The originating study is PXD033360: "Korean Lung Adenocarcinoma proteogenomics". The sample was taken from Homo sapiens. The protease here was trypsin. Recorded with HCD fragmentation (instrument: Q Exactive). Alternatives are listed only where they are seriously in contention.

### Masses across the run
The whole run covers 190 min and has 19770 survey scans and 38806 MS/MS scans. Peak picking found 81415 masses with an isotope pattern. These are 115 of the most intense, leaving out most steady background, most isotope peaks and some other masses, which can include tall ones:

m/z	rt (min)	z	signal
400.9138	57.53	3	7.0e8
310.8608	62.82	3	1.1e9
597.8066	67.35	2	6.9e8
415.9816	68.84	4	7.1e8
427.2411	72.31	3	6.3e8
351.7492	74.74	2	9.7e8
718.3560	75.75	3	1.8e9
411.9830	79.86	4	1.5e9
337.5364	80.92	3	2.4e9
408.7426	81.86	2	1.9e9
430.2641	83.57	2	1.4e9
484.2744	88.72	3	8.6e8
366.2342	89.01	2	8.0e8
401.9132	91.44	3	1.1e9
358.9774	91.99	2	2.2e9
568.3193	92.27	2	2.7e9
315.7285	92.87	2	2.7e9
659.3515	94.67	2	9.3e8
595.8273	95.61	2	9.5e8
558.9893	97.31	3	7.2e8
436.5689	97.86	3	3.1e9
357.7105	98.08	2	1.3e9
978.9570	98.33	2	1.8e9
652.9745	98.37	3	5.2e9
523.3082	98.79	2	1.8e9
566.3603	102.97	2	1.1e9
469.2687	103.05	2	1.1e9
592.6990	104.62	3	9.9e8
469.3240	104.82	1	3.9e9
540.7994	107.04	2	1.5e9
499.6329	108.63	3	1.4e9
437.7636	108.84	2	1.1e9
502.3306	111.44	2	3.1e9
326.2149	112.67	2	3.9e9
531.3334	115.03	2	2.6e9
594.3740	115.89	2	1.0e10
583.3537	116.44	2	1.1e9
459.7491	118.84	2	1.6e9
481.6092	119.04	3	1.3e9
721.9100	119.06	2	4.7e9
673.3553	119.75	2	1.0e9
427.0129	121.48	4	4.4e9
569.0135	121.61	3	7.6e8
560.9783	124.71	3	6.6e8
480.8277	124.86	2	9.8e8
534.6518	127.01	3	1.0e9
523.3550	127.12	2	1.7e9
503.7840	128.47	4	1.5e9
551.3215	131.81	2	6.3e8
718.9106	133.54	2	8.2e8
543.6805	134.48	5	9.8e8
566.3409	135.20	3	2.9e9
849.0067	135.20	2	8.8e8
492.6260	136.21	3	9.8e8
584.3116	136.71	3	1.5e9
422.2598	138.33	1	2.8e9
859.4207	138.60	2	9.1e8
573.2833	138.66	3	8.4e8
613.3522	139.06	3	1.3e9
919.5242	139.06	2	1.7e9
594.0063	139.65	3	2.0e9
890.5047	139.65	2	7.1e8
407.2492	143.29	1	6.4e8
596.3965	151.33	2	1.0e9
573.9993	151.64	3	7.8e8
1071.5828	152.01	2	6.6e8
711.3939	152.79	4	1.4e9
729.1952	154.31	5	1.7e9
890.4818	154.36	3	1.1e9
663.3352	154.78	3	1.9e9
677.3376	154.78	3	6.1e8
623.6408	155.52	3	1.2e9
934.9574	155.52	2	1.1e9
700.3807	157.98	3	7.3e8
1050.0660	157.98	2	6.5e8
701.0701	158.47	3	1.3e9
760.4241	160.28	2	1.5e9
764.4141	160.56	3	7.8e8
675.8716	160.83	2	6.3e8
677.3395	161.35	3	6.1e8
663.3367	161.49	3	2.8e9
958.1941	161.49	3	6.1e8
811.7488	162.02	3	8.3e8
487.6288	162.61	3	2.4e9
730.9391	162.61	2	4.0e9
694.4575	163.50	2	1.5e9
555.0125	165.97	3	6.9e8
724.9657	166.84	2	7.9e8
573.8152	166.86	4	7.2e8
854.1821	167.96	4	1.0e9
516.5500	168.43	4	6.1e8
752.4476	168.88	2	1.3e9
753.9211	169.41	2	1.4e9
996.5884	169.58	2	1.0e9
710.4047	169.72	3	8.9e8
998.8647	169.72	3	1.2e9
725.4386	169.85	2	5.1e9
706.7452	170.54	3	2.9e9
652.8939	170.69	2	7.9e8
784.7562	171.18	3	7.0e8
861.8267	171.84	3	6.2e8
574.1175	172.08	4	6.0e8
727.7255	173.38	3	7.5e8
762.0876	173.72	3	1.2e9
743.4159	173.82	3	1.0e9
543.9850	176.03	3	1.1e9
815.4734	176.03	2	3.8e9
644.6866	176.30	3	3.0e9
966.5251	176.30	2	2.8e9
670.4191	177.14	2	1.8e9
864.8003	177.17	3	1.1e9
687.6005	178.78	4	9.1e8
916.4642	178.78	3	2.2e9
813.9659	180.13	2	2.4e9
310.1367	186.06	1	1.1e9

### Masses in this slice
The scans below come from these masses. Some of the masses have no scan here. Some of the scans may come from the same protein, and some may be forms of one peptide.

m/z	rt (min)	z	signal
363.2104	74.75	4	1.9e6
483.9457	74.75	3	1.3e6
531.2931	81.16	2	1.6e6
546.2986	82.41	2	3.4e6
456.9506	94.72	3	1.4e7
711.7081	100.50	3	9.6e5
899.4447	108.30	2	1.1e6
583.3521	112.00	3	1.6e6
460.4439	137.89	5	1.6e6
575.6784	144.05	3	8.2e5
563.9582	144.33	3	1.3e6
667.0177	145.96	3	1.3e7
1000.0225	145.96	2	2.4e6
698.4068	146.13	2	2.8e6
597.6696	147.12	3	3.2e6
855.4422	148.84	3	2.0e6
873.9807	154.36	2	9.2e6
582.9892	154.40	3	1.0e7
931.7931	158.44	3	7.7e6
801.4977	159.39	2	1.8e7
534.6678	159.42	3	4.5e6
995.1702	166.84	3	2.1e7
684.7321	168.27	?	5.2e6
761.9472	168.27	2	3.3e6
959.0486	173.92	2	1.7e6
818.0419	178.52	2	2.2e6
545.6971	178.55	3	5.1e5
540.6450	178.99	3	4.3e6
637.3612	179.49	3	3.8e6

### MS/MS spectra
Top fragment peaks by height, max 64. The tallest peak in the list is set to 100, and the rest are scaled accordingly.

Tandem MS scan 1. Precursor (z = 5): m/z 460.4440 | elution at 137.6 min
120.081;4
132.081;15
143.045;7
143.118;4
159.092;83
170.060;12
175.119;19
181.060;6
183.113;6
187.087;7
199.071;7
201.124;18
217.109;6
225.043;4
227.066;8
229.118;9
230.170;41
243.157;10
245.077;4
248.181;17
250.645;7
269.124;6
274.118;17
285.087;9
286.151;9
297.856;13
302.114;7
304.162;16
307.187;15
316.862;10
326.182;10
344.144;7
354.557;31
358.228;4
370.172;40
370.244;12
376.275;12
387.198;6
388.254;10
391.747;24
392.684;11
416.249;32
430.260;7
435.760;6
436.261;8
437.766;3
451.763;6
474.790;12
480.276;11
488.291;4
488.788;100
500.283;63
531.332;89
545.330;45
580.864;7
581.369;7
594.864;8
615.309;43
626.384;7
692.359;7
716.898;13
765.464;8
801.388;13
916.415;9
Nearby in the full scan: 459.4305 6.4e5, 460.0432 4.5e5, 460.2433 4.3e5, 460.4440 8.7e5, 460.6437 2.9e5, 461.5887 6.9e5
Ions assigned: 175.119 is y1 +R, 304.162 is y2 +E, 416.249 is b1 +[+229.1629]-W, 626.384 is b3 +PI, 391.747 is b4^2 +R, 307.187 is b5^3 +H, 488.788 is b6^2 +G, 545.330 is b7^2 +I, 594.864 is b8^2 +V, 716.898 is b10^2 +ED, 286.151 is y2-18, 387.198 is y3-64, 500.283 is y4-64, 615.309 is y5-64, 801.388 is y6-64, 916.415 is y7-64, 765.464 is b4-17, 451.763 is b5-17^2, 480.276 is b6-17^2, 388.254 is a1, 344.144 is internal VED, 159.092 is W immonium, 230.170 is tag ion
Candidate: [+229.1629]-WPIRHGIVEDWDLM[+15.9949]ER with an M+1 precursor (75%) / [+229.1629]-WPIRHGIVEDW[+15.9949]DLMER with an M+1 precursor (15%)
From: Actin-related protein 3 (ACTR3, P61158)

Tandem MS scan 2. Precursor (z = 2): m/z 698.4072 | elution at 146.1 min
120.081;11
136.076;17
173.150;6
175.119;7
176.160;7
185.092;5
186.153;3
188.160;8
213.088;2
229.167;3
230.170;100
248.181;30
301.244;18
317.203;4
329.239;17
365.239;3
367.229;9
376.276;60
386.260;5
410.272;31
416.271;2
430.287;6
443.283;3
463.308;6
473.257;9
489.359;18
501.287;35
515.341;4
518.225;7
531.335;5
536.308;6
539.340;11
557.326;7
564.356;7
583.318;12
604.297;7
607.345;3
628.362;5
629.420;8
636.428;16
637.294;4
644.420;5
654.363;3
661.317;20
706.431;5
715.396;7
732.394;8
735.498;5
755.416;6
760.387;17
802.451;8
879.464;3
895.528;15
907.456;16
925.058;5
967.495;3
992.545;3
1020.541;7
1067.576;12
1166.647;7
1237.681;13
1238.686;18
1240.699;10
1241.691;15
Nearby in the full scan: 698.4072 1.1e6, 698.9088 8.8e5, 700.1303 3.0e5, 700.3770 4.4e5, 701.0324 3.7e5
Ions assigned: 376.276 is y1 +K[+229.1629], 489.359 is y2 +I, 636.428 is y3 +F, 735.498 is y4 +V, 895.528 is y5 +C[+57.0215], 1067.576 is y7 +GD, 329.239 is b1 +[+229.1629]-V, 386.260 is b2 +G, 501.287 is b3 +D, 661.317 is b4 +C[+57.0215], 760.387 is b5 +V, 907.456 is b6 +F, 1020.541 is b7 +I, 992.545 is y6-18, 301.244 is a1, 732.394 is a5, 879.464 is a6, 120.081 is F immonium, 230.170 is tag ion
Candidate: [+229.1629]-VGDC[+57.0215]VFIK[+229.1629] (99%)
From: Protein polybromo-1 (PBRM1, Q86U86)

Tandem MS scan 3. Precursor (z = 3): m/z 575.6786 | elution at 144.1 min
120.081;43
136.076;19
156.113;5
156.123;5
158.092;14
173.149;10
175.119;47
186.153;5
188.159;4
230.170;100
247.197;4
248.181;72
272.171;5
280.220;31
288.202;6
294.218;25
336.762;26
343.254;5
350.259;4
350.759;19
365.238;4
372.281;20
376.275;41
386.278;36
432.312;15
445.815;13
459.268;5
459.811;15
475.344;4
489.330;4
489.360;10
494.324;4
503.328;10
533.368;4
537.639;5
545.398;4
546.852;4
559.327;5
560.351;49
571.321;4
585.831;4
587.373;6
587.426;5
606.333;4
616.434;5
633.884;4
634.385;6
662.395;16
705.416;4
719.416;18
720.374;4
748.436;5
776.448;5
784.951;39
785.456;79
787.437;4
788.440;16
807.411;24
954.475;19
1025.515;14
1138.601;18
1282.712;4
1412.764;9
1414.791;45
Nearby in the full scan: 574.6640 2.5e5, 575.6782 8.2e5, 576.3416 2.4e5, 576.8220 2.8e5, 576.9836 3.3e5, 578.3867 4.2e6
Ions assigned: 175.119 is y1 +R, 288.202 is y2 +L, 459.268 is y4 +GN, 606.333 is y5 +F, 720.374 is y6 +N, 807.411 is y7 +S, 954.475 is y8 +F, 1025.515 is y9 +A, 1138.601 is y10 +L, 587.426 is b1 +[+229.1629]-K[+229.1629], 294.218 is b1^2, 350.759 is b2^2 +L, 386.278 is b3^2 +A, 459.811 is b4^2 +F, 503.328 is b5^2 +S, 560.351 is b6^2 +N, 633.884 is b7^2 +F, 662.395 is b8^2 +G, 719.416 is b9^2 +N, 158.092 is y1-17, 494.324 is b5-18^2, 120.081 is F immonium, 230.170 is tag ion, 634.385 is b7^2+i
Candidate: [+229.1629]-K[+229.1629]LAFSNFGNLR (99%)
From: Liprin-beta-1 (PPFIBP1, Q86W92)

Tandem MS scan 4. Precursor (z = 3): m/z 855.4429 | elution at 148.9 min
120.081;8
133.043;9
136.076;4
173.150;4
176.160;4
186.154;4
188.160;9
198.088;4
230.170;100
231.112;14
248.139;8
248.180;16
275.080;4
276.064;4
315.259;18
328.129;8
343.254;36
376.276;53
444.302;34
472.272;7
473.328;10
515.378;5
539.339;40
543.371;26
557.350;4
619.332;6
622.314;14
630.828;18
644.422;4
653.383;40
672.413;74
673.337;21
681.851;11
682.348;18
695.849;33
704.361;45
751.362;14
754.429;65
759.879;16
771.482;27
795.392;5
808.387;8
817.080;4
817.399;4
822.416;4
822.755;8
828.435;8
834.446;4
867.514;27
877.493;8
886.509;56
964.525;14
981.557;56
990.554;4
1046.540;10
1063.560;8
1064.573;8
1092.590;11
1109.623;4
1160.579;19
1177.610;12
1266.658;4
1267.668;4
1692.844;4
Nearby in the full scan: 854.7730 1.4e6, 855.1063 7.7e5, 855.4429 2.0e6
Ions assigned: 376.276 is y1 +K[+229.1629], 539.339 is y2 +Y, 653.383 is y3 +N, 754.429 is y4 +T, 867.514 is y5 +L, 981.557 is y6 +N, 1109.623 is y7 +Q, 343.254 is b1 +[+229.1629]-L, 444.302 is b2 +T, 543.371 is b3 +V, 672.413 is b4 +E, 771.482 is b5 +V, 886.509 is b6 +D, 1046.540 is b7 +C[+57.0215], 1160.579 is b8 +N, 964.525 is y6-17, 1092.590 is y7-17, 315.259 is a1, 515.378 is a3, 644.422 is a4, 275.080 is internal C[+57.0215]N, 276.064 is internal DC[+57.0215], 120.081 is F immonium, 133.043 is C(cam) immonium, 136.076 is Y immonium, 230.170 is tag ion
Candidate: [+229.1629]-LTVEVDC[+57.0215]NM[+15.9949]FQNLTNYK[+229.1629] with an M+1 precursor (90%)
From: Protein 4.2 (EPB42, P16452)

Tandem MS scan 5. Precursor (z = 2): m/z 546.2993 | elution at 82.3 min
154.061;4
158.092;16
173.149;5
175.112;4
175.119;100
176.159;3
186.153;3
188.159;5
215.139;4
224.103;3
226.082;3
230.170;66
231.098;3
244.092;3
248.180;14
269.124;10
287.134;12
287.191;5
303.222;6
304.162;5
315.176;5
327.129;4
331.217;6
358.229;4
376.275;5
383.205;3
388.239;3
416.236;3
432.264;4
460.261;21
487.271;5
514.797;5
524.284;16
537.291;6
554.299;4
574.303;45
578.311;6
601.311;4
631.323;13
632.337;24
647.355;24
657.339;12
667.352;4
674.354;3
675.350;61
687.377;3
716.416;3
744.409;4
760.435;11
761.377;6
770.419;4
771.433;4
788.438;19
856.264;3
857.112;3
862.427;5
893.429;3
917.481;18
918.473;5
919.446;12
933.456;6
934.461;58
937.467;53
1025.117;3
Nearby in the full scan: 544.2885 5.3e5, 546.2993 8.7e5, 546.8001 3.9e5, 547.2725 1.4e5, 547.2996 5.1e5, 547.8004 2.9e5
Ions assigned: 175.119 is y1 +R, 304.162 is y2 +E, 632.337 is y5 +NTL, 761.377 is y6 +E, 331.217 is b1 +[+229.1629]-T, 460.261 is b2 +E, 574.303 is b3 +N, 675.350 is b4 +T, 788.438 is b5 +L, 917.481 is b6 +E, 158.092 is y1-17, 287.134 is y2-17, 657.339 is b4-18, 770.419 is b5-18, 303.222 is a1, 432.264 is a2, 647.355 is a4, 760.435 is a5, 537.291 is parent-18^2, 215.139 is internal TL, 226.082 is internal EN-18, 244.092 is internal EN, 230.170 is tag ion
Candidate: [+229.1629]-TENTLER (99%)
From: PHD finger protein 3 (PHF3, Q92576)

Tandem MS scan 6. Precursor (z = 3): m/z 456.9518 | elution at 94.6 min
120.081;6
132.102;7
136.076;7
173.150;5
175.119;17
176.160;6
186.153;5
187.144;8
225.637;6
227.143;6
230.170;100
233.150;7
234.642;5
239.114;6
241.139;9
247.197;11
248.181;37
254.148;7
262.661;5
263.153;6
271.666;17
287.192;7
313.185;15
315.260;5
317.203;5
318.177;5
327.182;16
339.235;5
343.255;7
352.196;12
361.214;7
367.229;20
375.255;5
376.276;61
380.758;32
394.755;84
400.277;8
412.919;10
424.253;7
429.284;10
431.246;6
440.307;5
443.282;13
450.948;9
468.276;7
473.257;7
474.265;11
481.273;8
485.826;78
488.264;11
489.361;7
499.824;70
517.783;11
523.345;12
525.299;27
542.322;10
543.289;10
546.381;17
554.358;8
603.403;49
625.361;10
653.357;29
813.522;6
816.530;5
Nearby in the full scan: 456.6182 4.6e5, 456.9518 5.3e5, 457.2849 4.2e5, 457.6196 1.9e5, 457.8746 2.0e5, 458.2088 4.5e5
Ions assigned: 376.276 is y1 +K[+229.1629], 489.361 is y2 +L, 546.381 is y3 +G, 603.403 is y4 +G, 367.229 is b1 +[+229.1629]-H, 468.276 is b2 +T, 234.642 is b2^2, 525.299 is b3 +G, 263.153 is b3^2, 653.357 is b4 +Q, 327.182 is b4^2, 225.637 is b2-18^2, 254.148 is b3-18^2, 318.177 is b4-18^2, 339.235 is a1, 625.361 is a4, 450.948 is parent-18^3, 230.170 is tag ion
Candidate: [+229.1629]-HTGQIGGLK[+229.1629] (99%)
From: Threonine--tRNA ligase, mitochondrial (TARS2, Q9BW92)

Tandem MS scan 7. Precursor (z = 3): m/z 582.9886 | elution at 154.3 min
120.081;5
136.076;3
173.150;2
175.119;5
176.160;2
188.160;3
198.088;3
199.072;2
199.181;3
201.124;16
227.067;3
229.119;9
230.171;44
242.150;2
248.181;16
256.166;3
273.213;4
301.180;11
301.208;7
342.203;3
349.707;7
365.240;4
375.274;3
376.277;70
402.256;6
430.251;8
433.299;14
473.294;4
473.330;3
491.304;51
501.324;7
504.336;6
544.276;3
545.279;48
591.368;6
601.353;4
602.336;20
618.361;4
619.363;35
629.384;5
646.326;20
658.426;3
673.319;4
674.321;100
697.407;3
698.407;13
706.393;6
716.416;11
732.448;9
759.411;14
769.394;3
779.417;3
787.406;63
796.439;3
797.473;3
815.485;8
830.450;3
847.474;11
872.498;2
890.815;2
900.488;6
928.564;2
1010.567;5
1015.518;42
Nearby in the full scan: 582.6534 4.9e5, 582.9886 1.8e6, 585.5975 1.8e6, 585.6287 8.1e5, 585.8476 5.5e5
Ions assigned: 376.277 is y1 +K[+229.1629], 491.304 is y2 +D, 619.363 is y3 +Q, 732.448 is y4 +L, 847.474 is y5 +D, 301.208 is b1 +[+229.1629]-A, 430.251 is b2 +E, 545.279 is b3 +D, 674.321 is b4 +E, 787.406 is b5 +L, 900.488 is b6 +L, 1015.518 is b7 +D, 473.294 is y2-18, 601.353 is y3-18, 602.336 is y3-17, 301.180 is y3-18^2, 830.450 is y5-17, 769.394 is b5-18, 273.213 is a1, 402.256 is a2, 646.326 is a4, 759.411 is a5, 872.498 is a6, 201.124 is internal LD-28, 229.119 is internal LD, 242.150 is internal LQ, 342.203 is internal LLD, 230.171 is tag ion
Candidate: [+229.1629]-AEDELLDLQDK[+229.1629] (99%)
From: Leucine zipper protein 1 (LUZP1, Q86V48)
Apparently also in the isolation window: [+229.1629]-ATVQSVLLDSAGK[+229.1629] [z=3] - 433.299 is y2, 501.324 is b3, 504.336 is y3, 591.368 is y4, 629.384 is b4, 706.393 is y5, 716.416 is b5, 815.485 is b6, 928.564 is b7

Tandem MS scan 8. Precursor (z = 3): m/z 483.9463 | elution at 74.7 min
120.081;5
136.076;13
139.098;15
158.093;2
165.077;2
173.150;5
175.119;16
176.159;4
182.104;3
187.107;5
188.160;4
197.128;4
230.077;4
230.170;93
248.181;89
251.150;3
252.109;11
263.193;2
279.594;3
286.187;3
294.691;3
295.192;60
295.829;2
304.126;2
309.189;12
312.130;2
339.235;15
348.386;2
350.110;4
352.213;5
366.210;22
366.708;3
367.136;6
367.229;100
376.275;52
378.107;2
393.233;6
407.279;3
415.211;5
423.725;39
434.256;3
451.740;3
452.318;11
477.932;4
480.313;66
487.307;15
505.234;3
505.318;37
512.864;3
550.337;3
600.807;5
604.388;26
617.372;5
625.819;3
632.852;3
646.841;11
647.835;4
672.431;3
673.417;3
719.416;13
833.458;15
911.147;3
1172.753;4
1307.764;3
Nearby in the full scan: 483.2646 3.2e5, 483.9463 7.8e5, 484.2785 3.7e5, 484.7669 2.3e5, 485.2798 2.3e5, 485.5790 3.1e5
Ions assigned: 376.275 is y1 +K[+229.1629], 505.318 is y2 +E, 604.388 is y3 +V, 719.416 is y4 +D, 833.458 is y5 +N, 367.229 is b1 +[+229.1629]-H, 480.313 is b2 +L, 617.372 is b3 +H, 309.189 is b3^2, 366.210 is b4^2 +N, 423.725 is b5^2 +D, 487.307 is y2-18, 415.211 is b5-17^2, 339.235 is a1, 452.318 is a2, 230.077 is internal ND, 251.150 is internal LH, 252.109 is internal HN, 367.136 is internal HND, 230.170 is tag ion
Candidate: [+229.1629]-HLHNDVEK[+229.1629] (99%)
From: Protein polybromo-1 (PBRM1, Q86U86)

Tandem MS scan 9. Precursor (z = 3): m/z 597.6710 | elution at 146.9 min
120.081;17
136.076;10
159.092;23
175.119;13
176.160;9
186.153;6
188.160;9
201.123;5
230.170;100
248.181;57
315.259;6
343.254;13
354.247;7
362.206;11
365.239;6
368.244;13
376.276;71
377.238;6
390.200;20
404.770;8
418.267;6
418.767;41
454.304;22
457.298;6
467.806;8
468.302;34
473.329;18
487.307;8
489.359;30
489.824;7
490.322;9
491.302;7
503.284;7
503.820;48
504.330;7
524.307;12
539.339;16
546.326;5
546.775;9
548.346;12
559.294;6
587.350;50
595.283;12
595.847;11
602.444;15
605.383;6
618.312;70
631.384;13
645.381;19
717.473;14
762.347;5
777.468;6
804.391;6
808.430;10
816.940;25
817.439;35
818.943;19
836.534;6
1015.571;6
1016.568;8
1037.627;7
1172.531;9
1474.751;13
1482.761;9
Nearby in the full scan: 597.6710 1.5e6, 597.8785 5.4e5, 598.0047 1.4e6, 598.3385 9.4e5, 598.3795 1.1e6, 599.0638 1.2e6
Ions assigned: 376.276 is y1 +K[+229.1629], 489.359 is y2 +L, 602.444 is y3 +I, 717.473 is y4 +D, 587.350 is y7^2 +WNR, 390.200 is b1 +[+229.1629]-C[+57.0215], 503.284 is b2 +L, 618.312 is b3 +D, 804.391 is b4 +W, 595.283 is b7^2 +NRD, 1172.531 is b7-17, 362.206 is a1, 159.092 is W immonium, 230.170 is tag ion
Candidate: [+229.1629]-C[+57.0215]LDWNRDILK[+229.1629] (99%)
From: Protein-arginine deiminase type-2 (PADI2, Q9Y2J8)

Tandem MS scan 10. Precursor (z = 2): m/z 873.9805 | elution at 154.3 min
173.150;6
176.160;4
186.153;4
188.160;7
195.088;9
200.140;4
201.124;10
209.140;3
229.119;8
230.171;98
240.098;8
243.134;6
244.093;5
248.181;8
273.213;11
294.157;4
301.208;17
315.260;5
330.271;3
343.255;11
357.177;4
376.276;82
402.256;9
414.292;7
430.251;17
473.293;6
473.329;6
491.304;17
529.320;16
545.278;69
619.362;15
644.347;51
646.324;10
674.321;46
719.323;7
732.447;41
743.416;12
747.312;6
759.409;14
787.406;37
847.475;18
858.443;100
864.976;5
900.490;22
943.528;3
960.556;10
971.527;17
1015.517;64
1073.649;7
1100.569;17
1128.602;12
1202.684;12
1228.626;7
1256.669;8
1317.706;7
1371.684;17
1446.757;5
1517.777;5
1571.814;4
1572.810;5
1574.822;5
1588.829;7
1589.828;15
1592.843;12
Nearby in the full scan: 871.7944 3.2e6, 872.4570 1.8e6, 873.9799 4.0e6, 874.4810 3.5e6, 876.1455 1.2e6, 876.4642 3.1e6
The same neutral mass as scan 7, in a different charge state and at about the same time. Shared peaks include scan 7's b5, b6, b7, y1, y2, y3, y4 and y5.
Ions assigned: 376.276 is y1 +K[+229.1629], 491.304 is y2 +D, 619.362 is y3 +Q, 732.447 is y4 +L, 847.475 is y5 +D, 960.556 is y6 +L, 1073.649 is y7 +L, 1202.684 is y8 +E, 1317.706 is y9 +D, 1446.757 is y10 +E, 301.208 is b1 +[+229.1629]-A, 430.251 is b2 +E, 545.278 is b3 +D, 674.321 is b4 +E, 787.406 is b5 +L, 900.490 is b6 +L, 1015.517 is b7 +D, 1128.602 is b8 +L, 1256.669 is b9 +Q, 1371.684 is b10 +D, 473.293 is y2-18, 943.528 is y6-17, 273.213 is a1, 402.256 is a2, 646.324 is a4, 759.409 is a5, 864.976 is parent-18^2, 201.124 is internal LD-28, 229.119 is internal LD, 243.134 is internal EL, 244.093 is internal QD, 357.177 is internal DLQ, 230.171 is tag ion
Candidate: [+229.1629]-AEDELLDLQDK[+229.1629] (99%)
From: Leucine zipper protein 1 (LUZP1, Q86V48)

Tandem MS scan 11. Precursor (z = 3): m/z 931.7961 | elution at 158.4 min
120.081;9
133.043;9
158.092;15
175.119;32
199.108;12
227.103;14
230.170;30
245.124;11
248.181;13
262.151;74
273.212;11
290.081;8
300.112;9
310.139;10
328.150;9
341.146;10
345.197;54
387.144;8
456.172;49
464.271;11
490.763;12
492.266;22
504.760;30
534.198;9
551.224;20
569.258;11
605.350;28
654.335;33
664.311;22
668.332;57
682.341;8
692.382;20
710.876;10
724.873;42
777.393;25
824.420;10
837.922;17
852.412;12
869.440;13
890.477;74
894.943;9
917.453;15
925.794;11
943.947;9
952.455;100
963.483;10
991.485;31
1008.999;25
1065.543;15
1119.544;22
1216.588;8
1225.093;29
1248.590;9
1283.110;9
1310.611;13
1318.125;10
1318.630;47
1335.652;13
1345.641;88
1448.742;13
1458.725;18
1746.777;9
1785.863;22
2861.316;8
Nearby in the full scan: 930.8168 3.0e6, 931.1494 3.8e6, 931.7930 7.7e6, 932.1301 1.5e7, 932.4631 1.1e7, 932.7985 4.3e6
Ions assigned: 175.119 is y1 +R, 262.151 is y2 +S, 551.224 is y4 +C[+57.0215]E, 664.311 is y5 +L, 777.393 is y6 +L, 890.477 is y7 +I, 1119.544 is y9 +ND, 1248.590 is y10 +E, 1345.641 is y11 +P, 1458.725 is y12 +I, 1785.863 is y15 +PTE, 1225.093 is y20^2, 345.197 is b1 +[+229.1629]-D, 492.266 is b2 +F, 605.350 is b3 +L, 692.382 is b4 +S, 852.412 is b5 +C[+57.0215], 504.760 is b6^2 +R, 1335.652 is b9 +PTE, 668.332 is b9^2, 1448.742 is b10 +I, 724.873 is b10^2, 837.922 is b12^2 +PE, 894.943 is b13^2 +N, 952.455 is b14^2 +D, 1008.999 is b15^2 +I, 1065.543 is b16^2 +L, 158.092 is y1-17, 245.124 is y2-17, 534.198 is y4-17, 1216.588 is y20-17^2, 991.485 is b6-17, 1318.630 is b9-17, 943.947 is b14-17^2, 464.271 is a2, 824.420 is a5, 925.794 is parent-18^3, 199.108 is internal PT, 227.103 is internal PE, 290.081 is internal C[+57.0215]E, 310.139 is internal PTE-18, 328.150 is internal PTE, 341.146 is internal PEN, 456.172 is internal PEND, 569.258 is internal PENDI, 682.341 is internal PENDIL, 120.081 is F immonium, 133.043 is C(cam) immonium, 230.170 is tag ion
Candidate: [+229.1629]-DFLSC[+57.0215]RPTEIPENDILLC[+57.0215]ESR (99%)
From: Protein polybromo-1 (PBRM1, Q86U86)

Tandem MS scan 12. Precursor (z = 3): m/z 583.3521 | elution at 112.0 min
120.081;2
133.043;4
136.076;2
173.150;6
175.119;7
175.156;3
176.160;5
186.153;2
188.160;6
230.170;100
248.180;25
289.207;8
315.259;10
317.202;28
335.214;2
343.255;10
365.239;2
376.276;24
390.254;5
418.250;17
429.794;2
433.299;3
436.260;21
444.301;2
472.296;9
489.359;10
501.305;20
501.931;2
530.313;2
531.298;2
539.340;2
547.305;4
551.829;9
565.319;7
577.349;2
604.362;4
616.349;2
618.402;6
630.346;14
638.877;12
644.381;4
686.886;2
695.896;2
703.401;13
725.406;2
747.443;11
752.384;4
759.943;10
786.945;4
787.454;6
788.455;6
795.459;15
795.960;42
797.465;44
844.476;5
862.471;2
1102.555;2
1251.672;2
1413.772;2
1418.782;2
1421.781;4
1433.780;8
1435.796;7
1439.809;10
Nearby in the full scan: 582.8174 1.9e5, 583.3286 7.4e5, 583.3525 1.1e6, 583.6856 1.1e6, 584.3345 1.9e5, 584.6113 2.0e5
Ions assigned: 376.276 is y1 +K[+229.1629], 489.359 is y2 +I, 618.402 is y3 +E, 747.443 is y4 +E, 862.471 is y5 +D, 638.877 is y7^2 +GK[+229.1629], 703.401 is y8^2 +E, 343.255 is b1 +[+229.1629]-I, 472.296 is b2 +E, 501.305 is b5^2 +GK[+229.1629]D, 630.346 is b7^2 +EE, 686.886 is b8^2 +I, 315.259 is a1, 444.301 is a2, 577.349 is parent-18^3, 530.313 is internal GK[+229.1629]D, 230.170 is tag ion
Candidate: [+229.1629]-IEGK[+229.1629]DEEIK[+229.1629] (99%)
From: Leucine zipper protein 1 (LUZP1, Q86V48)

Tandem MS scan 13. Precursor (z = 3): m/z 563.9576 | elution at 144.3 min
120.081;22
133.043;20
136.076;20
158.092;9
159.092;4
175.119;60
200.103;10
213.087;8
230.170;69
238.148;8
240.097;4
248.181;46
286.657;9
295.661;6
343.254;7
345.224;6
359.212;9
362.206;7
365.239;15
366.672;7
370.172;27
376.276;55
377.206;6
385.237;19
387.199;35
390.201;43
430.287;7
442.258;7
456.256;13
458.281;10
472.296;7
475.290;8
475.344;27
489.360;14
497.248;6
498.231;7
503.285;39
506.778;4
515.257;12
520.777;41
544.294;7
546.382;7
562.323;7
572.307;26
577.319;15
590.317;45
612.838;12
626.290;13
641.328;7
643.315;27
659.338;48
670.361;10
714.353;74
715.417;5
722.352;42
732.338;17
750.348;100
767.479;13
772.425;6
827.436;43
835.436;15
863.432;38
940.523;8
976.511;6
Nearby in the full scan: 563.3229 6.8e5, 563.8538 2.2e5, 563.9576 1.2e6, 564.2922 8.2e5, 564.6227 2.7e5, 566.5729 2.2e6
Ions assigned: 175.119 is y1 +R, 387.199 is y3 +PD, 515.257 is y4 +Q, 643.315 is y5 +Q, 714.353 is y6 +A, 827.436 is y7 +L, 940.523 is y8 +I, 390.201 is b1 +[+229.1629]-C[+57.0215], 503.285 is b2 +L, 590.317 is b3 +S, 750.348 is b4 +C[+57.0215], 863.432 is b5 +I, 976.511 is b6 +L, 158.092 is y1-17, 370.172 is y3-17, 497.248 is y4-18, 498.231 is y4-17, 626.290 is y5-17, 572.307 is b3-18, 732.338 is b4-18, 362.206 is a1, 475.290 is a2, 562.323 is a3, 722.352 is a4, 835.436 is a5, 200.103 is internal AQ, 213.087 is internal PD, 133.043 is C(cam) immonium, 230.170 is tag ion
Candidate: [+229.1629]-C[+57.0215]LSC[+57.0215]ILAQQPDR (99%)
From: Tumor necrosis factor receptor type 1-associated DEATH domain protein (TRADD, Q15628)

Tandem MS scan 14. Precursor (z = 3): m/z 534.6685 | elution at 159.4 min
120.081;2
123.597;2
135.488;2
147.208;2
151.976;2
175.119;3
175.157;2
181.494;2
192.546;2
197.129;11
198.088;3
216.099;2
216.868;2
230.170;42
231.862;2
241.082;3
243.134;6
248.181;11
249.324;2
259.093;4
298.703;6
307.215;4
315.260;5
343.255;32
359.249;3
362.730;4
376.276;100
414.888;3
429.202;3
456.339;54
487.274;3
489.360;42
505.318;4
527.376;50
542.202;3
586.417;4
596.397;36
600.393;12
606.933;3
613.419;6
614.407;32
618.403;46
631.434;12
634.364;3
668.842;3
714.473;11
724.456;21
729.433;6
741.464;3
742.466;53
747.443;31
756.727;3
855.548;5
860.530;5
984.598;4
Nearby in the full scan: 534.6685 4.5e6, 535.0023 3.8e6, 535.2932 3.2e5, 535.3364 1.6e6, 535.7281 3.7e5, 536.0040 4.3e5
Ions assigned: 376.276 is y1 +K[+229.1629], 489.360 is y2 +I, 618.403 is y3 +E, 747.443 is y4 +E, 860.530 is y5 +L, 343.255 is b1 +[+229.1629]-L, 456.339 is b2 +L, 527.376 is b3 +A, 614.407 is b4 +S, 742.466 is b5 +Q, 855.548 is b6 +L, 984.598 is b7 +E, 359.249 is y1-17, 600.393 is y3-18, 729.433 is y4-18, 596.397 is b4-18, 724.456 is b5-18, 315.260 is a1, 586.417 is a4, 714.473 is a5, 198.088 is internal SQ-18, 216.099 is internal SQ, 241.082 is internal EE-18, 243.134 is internal LE, 259.093 is internal EE, 230.170 is tag ion
Candidate: [+229.1629]-LLASQLEEIK[+229.1629] (99%)
From: Leucine zipper protein 1 (LUZP1, Q86V48)

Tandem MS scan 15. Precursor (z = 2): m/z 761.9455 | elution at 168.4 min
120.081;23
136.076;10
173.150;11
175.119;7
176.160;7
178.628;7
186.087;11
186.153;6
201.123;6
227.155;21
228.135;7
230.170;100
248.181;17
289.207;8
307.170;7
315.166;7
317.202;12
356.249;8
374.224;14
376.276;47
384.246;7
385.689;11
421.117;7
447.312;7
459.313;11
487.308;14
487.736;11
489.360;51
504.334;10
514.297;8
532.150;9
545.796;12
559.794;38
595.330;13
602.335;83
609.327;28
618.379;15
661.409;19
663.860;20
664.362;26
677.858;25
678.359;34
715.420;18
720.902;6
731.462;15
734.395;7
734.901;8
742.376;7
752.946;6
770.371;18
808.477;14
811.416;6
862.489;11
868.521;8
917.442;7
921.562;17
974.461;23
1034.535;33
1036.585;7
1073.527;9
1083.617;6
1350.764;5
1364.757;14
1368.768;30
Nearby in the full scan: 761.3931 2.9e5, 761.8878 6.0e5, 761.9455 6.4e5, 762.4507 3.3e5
Ions assigned: 376.276 is y1 +K[+229.1629], 489.360 is y2 +L, 661.409 is y4 +GD, 808.477 is y5 +F, 921.562 is y6 +I, 1036.585 is y7 +D, 317.202 is b1 +[+229.1629]-S, 374.224 is b2 +G, 487.308 is b3 +L, 602.335 is b4 +D, 715.420 is b5 +I, 862.489 is b6 +F, 1034.535 is b8 +GD, 289.207 is a1, 459.313 is a3, 752.946 is parent-18^2, 120.081 is F immonium, 230.170 is tag ion
Candidate: [+229.1629]-SGLDIFGDLK[+229.1629] (99%)
From: Signal peptidase complex catalytic subunit SEC11C (SEC11C, Q9BY50)

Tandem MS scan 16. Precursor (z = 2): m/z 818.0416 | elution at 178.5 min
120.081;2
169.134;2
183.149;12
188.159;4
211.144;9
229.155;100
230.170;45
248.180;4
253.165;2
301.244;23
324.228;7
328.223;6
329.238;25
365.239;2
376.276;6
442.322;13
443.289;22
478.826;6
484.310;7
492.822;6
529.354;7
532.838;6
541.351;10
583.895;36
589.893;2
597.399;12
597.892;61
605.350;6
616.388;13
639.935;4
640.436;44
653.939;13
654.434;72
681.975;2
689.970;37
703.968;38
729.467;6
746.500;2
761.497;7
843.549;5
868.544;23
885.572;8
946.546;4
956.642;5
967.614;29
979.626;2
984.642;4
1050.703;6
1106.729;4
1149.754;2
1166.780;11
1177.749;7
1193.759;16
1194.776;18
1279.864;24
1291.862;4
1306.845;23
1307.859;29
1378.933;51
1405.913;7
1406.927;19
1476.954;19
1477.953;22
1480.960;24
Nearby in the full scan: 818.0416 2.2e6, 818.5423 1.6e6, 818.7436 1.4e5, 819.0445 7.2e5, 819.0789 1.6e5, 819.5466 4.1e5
Ions assigned: 229.155 is y2 +PI, 328.223 is y3 +V, 1106.729 is y10, 1193.759 is y11 +S, 1306.845 is y12 +L, 329.238 is b1 +[+229.1629]-V, 442.322 is b2 +L, 529.354 is b3 +S, 616.388 is b4 +S, 729.467 is b5 +I, 885.572 is b6 +R, 443.289 is b6^2, 984.642 is b7 +V, 492.822 is b7^2, 541.351 is b8^2 +P, 1194.776 is b9 +I, 597.892 is b9^2, 1307.859 is b10 +I, 654.434 is b10^2, 1406.927 is b11 +V, 703.968 is b11^2, 211.144 is y2-18, 868.544 is b6-17, 967.614 is b7-17, 484.310 is b7-17^2, 532.838 is b8-17^2, 1177.749 is b9-17, 301.244 is a1, 956.642 is a7, 1166.780 is a9, 1279.864 is a10, 1378.933 is a11, 324.228 is internal PII, 230.170 is tag ion
Candidate: [+229.1629]-VLSSIRVPIIVPI (99%)
From: AP-3 complex subunit beta-1 (AP3B1, O00203) (or a close relative)

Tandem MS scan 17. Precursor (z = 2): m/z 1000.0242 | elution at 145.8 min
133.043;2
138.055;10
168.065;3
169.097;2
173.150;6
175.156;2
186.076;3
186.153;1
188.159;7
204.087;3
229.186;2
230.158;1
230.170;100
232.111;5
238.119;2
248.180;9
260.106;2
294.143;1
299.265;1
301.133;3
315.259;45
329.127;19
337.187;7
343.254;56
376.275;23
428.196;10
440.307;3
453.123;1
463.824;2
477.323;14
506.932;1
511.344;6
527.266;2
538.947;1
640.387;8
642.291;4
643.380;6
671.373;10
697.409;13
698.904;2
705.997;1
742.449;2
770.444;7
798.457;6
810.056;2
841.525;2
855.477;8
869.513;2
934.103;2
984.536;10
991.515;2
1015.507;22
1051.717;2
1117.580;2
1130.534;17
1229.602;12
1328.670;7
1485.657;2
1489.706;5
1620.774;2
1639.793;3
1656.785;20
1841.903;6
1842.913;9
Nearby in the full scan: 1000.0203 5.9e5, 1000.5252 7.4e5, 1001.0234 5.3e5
Ions assigned: 376.275 is y1 +K[+229.1629], 477.323 is y2 +T, 640.387 is y3 +Y, 697.409 is y4 +G, 798.457 is y5 +T, 855.477 is y6 +G, 1015.507 is y7 +C[+57.0215], 1130.534 is y8 +D, 1229.602 is y9 +V, 1328.670 is y10 +V, 1656.785 is y13 +PAC[+57.0215], 343.254 is b1 +[+229.1629]-L, 440.307 is b2 +P, 511.344 is b3 +A, 671.373 is b4 +C[+57.0215], 770.444 is b5 +V, 869.513 is b6 +V, 984.536 is b7 +D, 315.259 is a1, 643.380 is a4, 742.449 is a5, 991.515 is parent-17^2, 169.097 is internal PA, 232.111 is internal C[+57.0215]V-28, 260.106 is internal C[+57.0215]V, 329.127 is internal PAC[+57.0215], 428.196 is internal PAC[+57.0215]V, 527.266 is internal PAC[+57.0215]VV, 642.291 is internal PAC[+57.0215]VVD, 133.043 is C(cam) immonium, 230.170 is tag ion
Candidate: [+229.1629]-LPAC[+57.0215]VVDC[+57.0215]GTGYTK[+229.1629] (99%)
From: Actin-related protein 3 (ACTR3, P61158)

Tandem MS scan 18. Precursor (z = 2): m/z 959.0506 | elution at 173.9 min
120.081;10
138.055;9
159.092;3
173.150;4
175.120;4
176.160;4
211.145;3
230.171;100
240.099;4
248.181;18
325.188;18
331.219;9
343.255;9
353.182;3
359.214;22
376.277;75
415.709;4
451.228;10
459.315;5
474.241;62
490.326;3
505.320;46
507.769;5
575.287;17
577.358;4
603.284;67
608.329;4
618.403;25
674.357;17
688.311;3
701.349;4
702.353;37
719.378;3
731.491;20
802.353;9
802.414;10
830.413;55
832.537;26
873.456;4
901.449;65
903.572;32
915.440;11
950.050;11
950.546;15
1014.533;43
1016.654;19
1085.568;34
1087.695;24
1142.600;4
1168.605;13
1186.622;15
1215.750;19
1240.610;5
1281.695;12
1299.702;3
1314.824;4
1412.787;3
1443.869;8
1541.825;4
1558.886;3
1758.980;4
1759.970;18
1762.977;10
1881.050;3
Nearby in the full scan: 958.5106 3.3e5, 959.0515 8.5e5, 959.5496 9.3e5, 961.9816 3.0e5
Ions assigned: 376.277 is y1 +K[+229.1629], 505.320 is y2 +E, 618.403 is y3 +I, 731.491 is y4 +L, 832.537 is y5 +T, 903.572 is y6 +A, 1016.654 is y7 +I, 1087.695 is y8 +A, 1215.750 is y9 +Q, 1314.824 is y10 +V, 1443.869 is y11 +E, 1558.886 is y12 +D, 359.214 is b1 +[+229.1629]-E, 474.241 is b2 +D, 603.284 is b3 +E, 702.353 is b4 +V, 830.413 is b5 +Q, 901.449 is b6 +A, 1014.533 is b7 +I, 1085.568 is b8 +A, 1186.622 is b9 +T, 1299.702 is b10 +L, 1412.787 is b11 +I, 1541.825 is b12 +E, 1168.605 is b9-18, 1281.695 is b10-18, 331.219 is a1, 575.287 is a3, 674.357 is a4, 802.414 is a5, 873.456 is a6, 950.050 is parent-18^2, 950.546 is parent-17^2, 230.171 is tag ion
Candidate: [+229.1629]-EDEVQAIATLIEK[+229.1629] (99%)
From: Coiled-coil domain-containing protein 43 (CCDC43, Q96MW1)

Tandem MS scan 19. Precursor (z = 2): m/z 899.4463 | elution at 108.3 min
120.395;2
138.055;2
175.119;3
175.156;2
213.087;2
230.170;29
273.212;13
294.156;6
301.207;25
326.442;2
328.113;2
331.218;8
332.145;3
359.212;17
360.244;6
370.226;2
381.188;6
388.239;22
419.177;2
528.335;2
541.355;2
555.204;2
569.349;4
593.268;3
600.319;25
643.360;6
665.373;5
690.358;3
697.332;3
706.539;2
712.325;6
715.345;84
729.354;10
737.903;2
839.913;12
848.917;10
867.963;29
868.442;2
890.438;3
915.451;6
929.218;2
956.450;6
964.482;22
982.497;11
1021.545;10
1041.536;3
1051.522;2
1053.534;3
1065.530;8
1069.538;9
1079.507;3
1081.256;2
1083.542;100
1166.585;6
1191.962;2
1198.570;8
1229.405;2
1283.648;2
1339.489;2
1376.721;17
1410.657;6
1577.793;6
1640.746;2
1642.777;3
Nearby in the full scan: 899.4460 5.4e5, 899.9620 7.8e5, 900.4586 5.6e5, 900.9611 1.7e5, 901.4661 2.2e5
Ions assigned: 332.145 is y3 +PDT, 419.177 is y4 +S, 729.354 is y7 +PGR, 1083.542 is y11, 1198.570 is y12 +D, 1410.657 is y14 +PD, 301.207 is b1 +[+229.1629]-A, 388.239 is b2 +S, 600.319 is b4 +PD, 715.345 is b5 +D, 956.450 is b8 +PSG, 1069.538 is b9 +L, 1166.585 is b10 +P, 690.358 is b12^2 +GR, 839.913 is b15^2 +SPD, 712.325 is y7-17, 1065.530 is y11-18, 370.226 is b2-18, 697.332 is b5-18, 1051.522 is b9-18, 273.212 is a1, 360.244 is a2, 1041.536 is a9, 890.438 is parent-18^2, 213.087 is internal PD, 328.113 is internal PDD, 230.170 is tag ion
Candidate: [+229.1629]-ASPDDPSGLPGRSPDT (99%)
From: Protein mono-ADP-ribosyltransferase PARP10 (PARP10, Q53GL7)

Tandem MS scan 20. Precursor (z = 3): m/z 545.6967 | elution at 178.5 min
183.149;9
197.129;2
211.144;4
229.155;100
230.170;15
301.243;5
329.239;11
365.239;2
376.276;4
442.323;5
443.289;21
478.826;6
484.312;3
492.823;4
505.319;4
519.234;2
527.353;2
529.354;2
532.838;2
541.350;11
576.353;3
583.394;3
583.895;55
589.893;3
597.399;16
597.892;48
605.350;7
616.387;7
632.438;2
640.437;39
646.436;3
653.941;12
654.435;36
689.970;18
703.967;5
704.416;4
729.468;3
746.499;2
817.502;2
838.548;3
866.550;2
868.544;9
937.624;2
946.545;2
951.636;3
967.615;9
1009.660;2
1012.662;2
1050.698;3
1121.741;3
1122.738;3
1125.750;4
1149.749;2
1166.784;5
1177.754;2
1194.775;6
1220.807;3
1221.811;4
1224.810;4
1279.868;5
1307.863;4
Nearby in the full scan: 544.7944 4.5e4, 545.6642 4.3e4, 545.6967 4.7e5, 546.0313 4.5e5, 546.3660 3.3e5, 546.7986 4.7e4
Same neutral mass as scan 16, at another charge and at about the same time. Recurring here: that scan's b7^2, b8^2, b9, b9^2, b10, b10^2, b11^2 and y2.
Ions assigned: 229.155 is y2 +PI, 329.239 is b1 +[+229.1629]-V, 442.323 is b2 +L, 529.354 is b3 +S, 616.387 is b4 +S, 729.468 is b5 +I, 443.289 is b6^2 +R, 492.823 is b7^2 +V, 541.350 is b8^2 +P, 1194.775 is b9 +I, 597.892 is b9^2, 1307.863 is b10 +I, 654.435 is b10^2, 703.967 is b11^2 +V, 211.144 is y2-18, 868.544 is b6-17, 967.615 is b7-17, 484.312 is b7-17^2, 532.838 is b8-17^2, 1177.754 is b9-17, 301.243 is a1, 1166.784 is a9, 1279.868 is a10, 197.129 is internal VP, 230.170 is tag ion
Candidate: [+229.1629]-VLSSIRVPIIVPI (99%)
From: AP-3 complex subunit beta-1 (AP3B1, O00203) (or a close relative)

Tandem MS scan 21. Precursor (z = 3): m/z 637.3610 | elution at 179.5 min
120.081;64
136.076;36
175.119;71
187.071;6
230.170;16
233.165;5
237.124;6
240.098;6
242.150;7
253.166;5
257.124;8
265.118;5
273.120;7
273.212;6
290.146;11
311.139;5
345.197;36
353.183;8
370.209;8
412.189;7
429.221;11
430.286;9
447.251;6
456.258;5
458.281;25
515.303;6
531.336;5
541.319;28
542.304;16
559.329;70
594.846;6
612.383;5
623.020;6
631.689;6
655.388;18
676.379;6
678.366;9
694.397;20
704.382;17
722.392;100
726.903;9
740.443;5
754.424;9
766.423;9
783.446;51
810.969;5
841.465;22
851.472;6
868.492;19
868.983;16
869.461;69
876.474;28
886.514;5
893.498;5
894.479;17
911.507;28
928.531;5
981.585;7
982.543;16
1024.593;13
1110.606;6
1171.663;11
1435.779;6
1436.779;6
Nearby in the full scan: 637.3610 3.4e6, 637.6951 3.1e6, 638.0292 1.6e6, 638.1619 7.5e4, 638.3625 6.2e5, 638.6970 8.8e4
Ions assigned: 175.119 is y1 +R, 290.146 is y2 +D, 928.531 is y7, 594.846 is y9^2 +FI, 676.379 is y10^2 +Y, 726.903 is y11^2 +T, 783.446 is y12^2 +I, 345.197 is b1 +[+229.1629]-D, 458.281 is b2 +I, 559.329 is b3 +T, 722.392 is b4 +Y, 869.461 is b5 +F, 982.543 is b6 +I, 1110.606 is b7 +Q, 810.969 is b11^2, 273.120 is y2-17, 429.221 is y3-17, 542.304 is y4-17, 655.388 is y5-17, 911.507 is y7-17, 456.258 is y7-17^2, 1024.593 is y8-17, 1171.663 is y9-17, 1435.779 is y11-17, 541.319 is b3-18, 704.382 is b4-18, 430.286 is a2, 531.336 is a3, 694.397 is a4, 841.465 is a5, 631.689 is parent-17^3, 237.124 is internal TY-28, 242.150 is internal IQ, 257.124 is internal QQ, 265.118 is internal TY, 311.139 is internal YF, 370.209 is internal IQQ, 412.189 is internal TYF, 120.081 is F immonium, 136.076 is Y immonium, 230.170 is tag ion, 1436.779 is y11-17+i
Candidate: [+229.1629]-DITYFIQQLLRDR (99%)
From: Actin-related protein 3 (ACTR3, P61158)

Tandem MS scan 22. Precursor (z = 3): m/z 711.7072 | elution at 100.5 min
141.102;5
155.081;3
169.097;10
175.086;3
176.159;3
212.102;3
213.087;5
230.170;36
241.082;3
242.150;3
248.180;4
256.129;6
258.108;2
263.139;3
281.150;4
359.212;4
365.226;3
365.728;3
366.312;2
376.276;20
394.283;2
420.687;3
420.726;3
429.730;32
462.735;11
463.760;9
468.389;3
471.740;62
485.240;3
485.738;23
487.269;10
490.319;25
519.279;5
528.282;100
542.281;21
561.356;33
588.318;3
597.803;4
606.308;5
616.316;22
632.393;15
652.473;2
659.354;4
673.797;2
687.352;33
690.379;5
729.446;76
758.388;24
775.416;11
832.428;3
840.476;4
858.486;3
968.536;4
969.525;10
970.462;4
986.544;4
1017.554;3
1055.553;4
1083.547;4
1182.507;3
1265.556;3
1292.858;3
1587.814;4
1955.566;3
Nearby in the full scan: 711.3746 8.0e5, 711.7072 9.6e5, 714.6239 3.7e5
Ions assigned: 376.276 is y1 +K[+229.1629], 490.319 is y2 +N, 561.356 is y3 +A, 632.393 is y4 +A, 729.446 is y5 +P, 365.226 is y5^2, 858.486 is y6 +E, 986.544 is y7 +Q, 359.212 is b1 +[+229.1629]-E, 487.269 is b2 +Q, 616.316 is b3 +E, 687.352 is b4 +A, 758.388 is b5 +A, 840.476 is y6-18, 968.536 is y7-18, 969.525 is y7-17, 970.462 is b7-64, 1083.547 is b8-64, 588.318 is a3, 659.354 is a4, 230.170 is tag ion
Candidate: [+229.1629]-EQEAAM[+15.9949]EIQEPAANK[+229.1629] (90%)
From: PHD finger protein 3 (PHF3, Q92576)

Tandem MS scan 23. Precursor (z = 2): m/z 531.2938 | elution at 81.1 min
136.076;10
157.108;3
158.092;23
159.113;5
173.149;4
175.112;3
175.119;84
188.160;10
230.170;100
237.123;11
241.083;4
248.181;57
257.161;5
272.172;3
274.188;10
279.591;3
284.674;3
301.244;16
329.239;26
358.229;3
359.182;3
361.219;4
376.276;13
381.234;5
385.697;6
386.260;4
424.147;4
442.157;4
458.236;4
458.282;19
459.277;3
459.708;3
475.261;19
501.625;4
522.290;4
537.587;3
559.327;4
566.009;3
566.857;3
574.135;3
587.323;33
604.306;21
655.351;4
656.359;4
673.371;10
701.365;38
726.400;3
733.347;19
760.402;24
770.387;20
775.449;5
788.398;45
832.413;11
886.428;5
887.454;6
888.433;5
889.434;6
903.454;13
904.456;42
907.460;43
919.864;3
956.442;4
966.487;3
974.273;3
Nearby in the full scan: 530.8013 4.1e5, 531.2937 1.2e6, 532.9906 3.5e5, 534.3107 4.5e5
Ions assigned: 175.119 is y1 +R, 274.188 is y2 +V, 361.219 is y3 +S, 475.261 is y4 +N, 604.306 is y5 +E, 733.347 is y6 +E, 329.239 is b1 +[+229.1629]-V, 458.282 is b2 +E, 587.323 is b3 +E, 701.365 is b4 +N, 788.398 is b5 +S, 157.108 is y1-18, 158.092 is y1-17, 257.161 is y2-17, 458.236 is y4-17, 770.387 is b5-18, 301.244 is a1, 559.327 is a3, 673.371 is a4, 760.402 is a5, 522.290 is parent-18^2, 230.170 is tag ion
Candidate: [+229.1629]-VEENSVR (99%)
From: PHD finger protein 3 (PHF3, Q92576)

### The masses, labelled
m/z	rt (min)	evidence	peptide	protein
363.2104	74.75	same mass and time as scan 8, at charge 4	[+229.1629]-HLHNDVEK[+229.1629]	PBRM1
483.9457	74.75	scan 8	[+229.1629]-HLHNDVEK[+229.1629]	PBRM1
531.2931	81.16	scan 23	[+229.1629]-VEENSVR	PHF3
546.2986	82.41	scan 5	[+229.1629]-TENTLER	PHF3
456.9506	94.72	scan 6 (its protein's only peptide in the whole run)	[+229.1629]-HTGQIGGLK[+229.1629]	TARS2 (rests on one peptide)
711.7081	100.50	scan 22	[+229.1629]-EQEAAM[+15.9949]EIQEPAANK[+229.1629]	PHF3
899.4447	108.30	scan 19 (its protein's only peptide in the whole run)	[+229.1629]-ASPDDPSGLPGRSPDT	PARP10 (rests on one peptide)
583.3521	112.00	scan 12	[+229.1629]-IEGK[+229.1629]DEEIK[+229.1629]	LUZP1
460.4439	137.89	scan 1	[+229.1629]-WPIRHGIVEDWDLM[+15.9949]ER with an M+1 precursor (site uncertain)	ACTR3
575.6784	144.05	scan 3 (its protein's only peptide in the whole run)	[+229.1629]-K[+229.1629]LAFSNFGNLR	PPFIBP1 (rests on one peptide)
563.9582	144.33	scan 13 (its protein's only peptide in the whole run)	[+229.1629]-C[+57.0215]LSC[+57.0215]ILAQQPDR	TRADD (rests on one peptide)
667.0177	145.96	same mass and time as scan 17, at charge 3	[+229.1629]-LPAC[+57.0215]VVDC[+57.0215]GTGYTK[+229.1629]	ACTR3
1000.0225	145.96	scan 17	[+229.1629]-LPAC[+57.0215]VVDC[+57.0215]GTGYTK[+229.1629]	ACTR3
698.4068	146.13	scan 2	[+229.1629]-VGDC[+57.0215]VFIK[+229.1629]	PBRM1
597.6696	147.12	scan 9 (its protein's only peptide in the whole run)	[+229.1629]-C[+57.0215]LDWNRDILK[+229.1629]	PADI2 (rests on one peptide)
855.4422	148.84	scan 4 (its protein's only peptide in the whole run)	[+229.1629]-LTVEVDC[+57.0215]NM[+15.9949]FQNLTNYK[+229.1629] with an M+1 precursor	EPB42 (rests on one peptide)
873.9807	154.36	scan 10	[+229.1629]-AEDELLDLQDK[+229.1629]	LUZP1
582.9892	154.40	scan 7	[+229.1629]-AEDELLDLQDK[+229.1629]	LUZP1
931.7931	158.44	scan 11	[+229.1629]-DFLSC[+57.0215]RPTEIPENDILLC[+57.0215]ESR	PBRM1
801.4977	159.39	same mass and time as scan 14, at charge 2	[+229.1629]-LLASQLEEIK[+229.1629]	LUZP1
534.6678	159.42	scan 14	[+229.1629]-LLASQLEEIK[+229.1629]	LUZP1
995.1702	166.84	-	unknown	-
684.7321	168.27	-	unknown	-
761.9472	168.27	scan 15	[+229.1629]-SGLDIFGDLK[+229.1629]	SEC11C
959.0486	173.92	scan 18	[+229.1629]-EDEVQAIATLIEK[+229.1629]	CCDC43
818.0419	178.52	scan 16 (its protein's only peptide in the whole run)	[+229.1629]-VLSSIRVPIIVPI	AP3B1 (or a close relative) (rests on one peptide)
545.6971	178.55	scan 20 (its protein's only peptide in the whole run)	[+229.1629]-VLSSIRVPIIVPI	AP3B1 (or a close relative) (rests on one peptide)
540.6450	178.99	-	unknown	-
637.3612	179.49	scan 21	[+229.1629]-DITYFIQQLLRDR	ACTR3

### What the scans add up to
- Scans 1, 17 and 21: 3 peptides of Actin-related protein 3 (ACTR3, P61158). These scans cover residues 5-18, 76-91 and 199-211 of its 418 residues.
- Scans 2, 8 and 11: 3 peptides of Protein polybromo-1 (PBRM1, Q86U86). These scans cover residues 897-904, 1160-1167 and 1240-1260 of its 1689 residues.
- Scans 5, 22 and 23: 3 peptides of PHD finger protein 3 (PHF3, Q92576). These scans cover residues 118-124, 387-393 and 1069-1083 of its 2039 residues.
- Scans 7, 10, 12 and 14: 3 peptides of Leucine zipper protein 1 (LUZP1, Q86V48). These scans cover residues 40-50, 75-83 and 335-344 of its 1076 residues.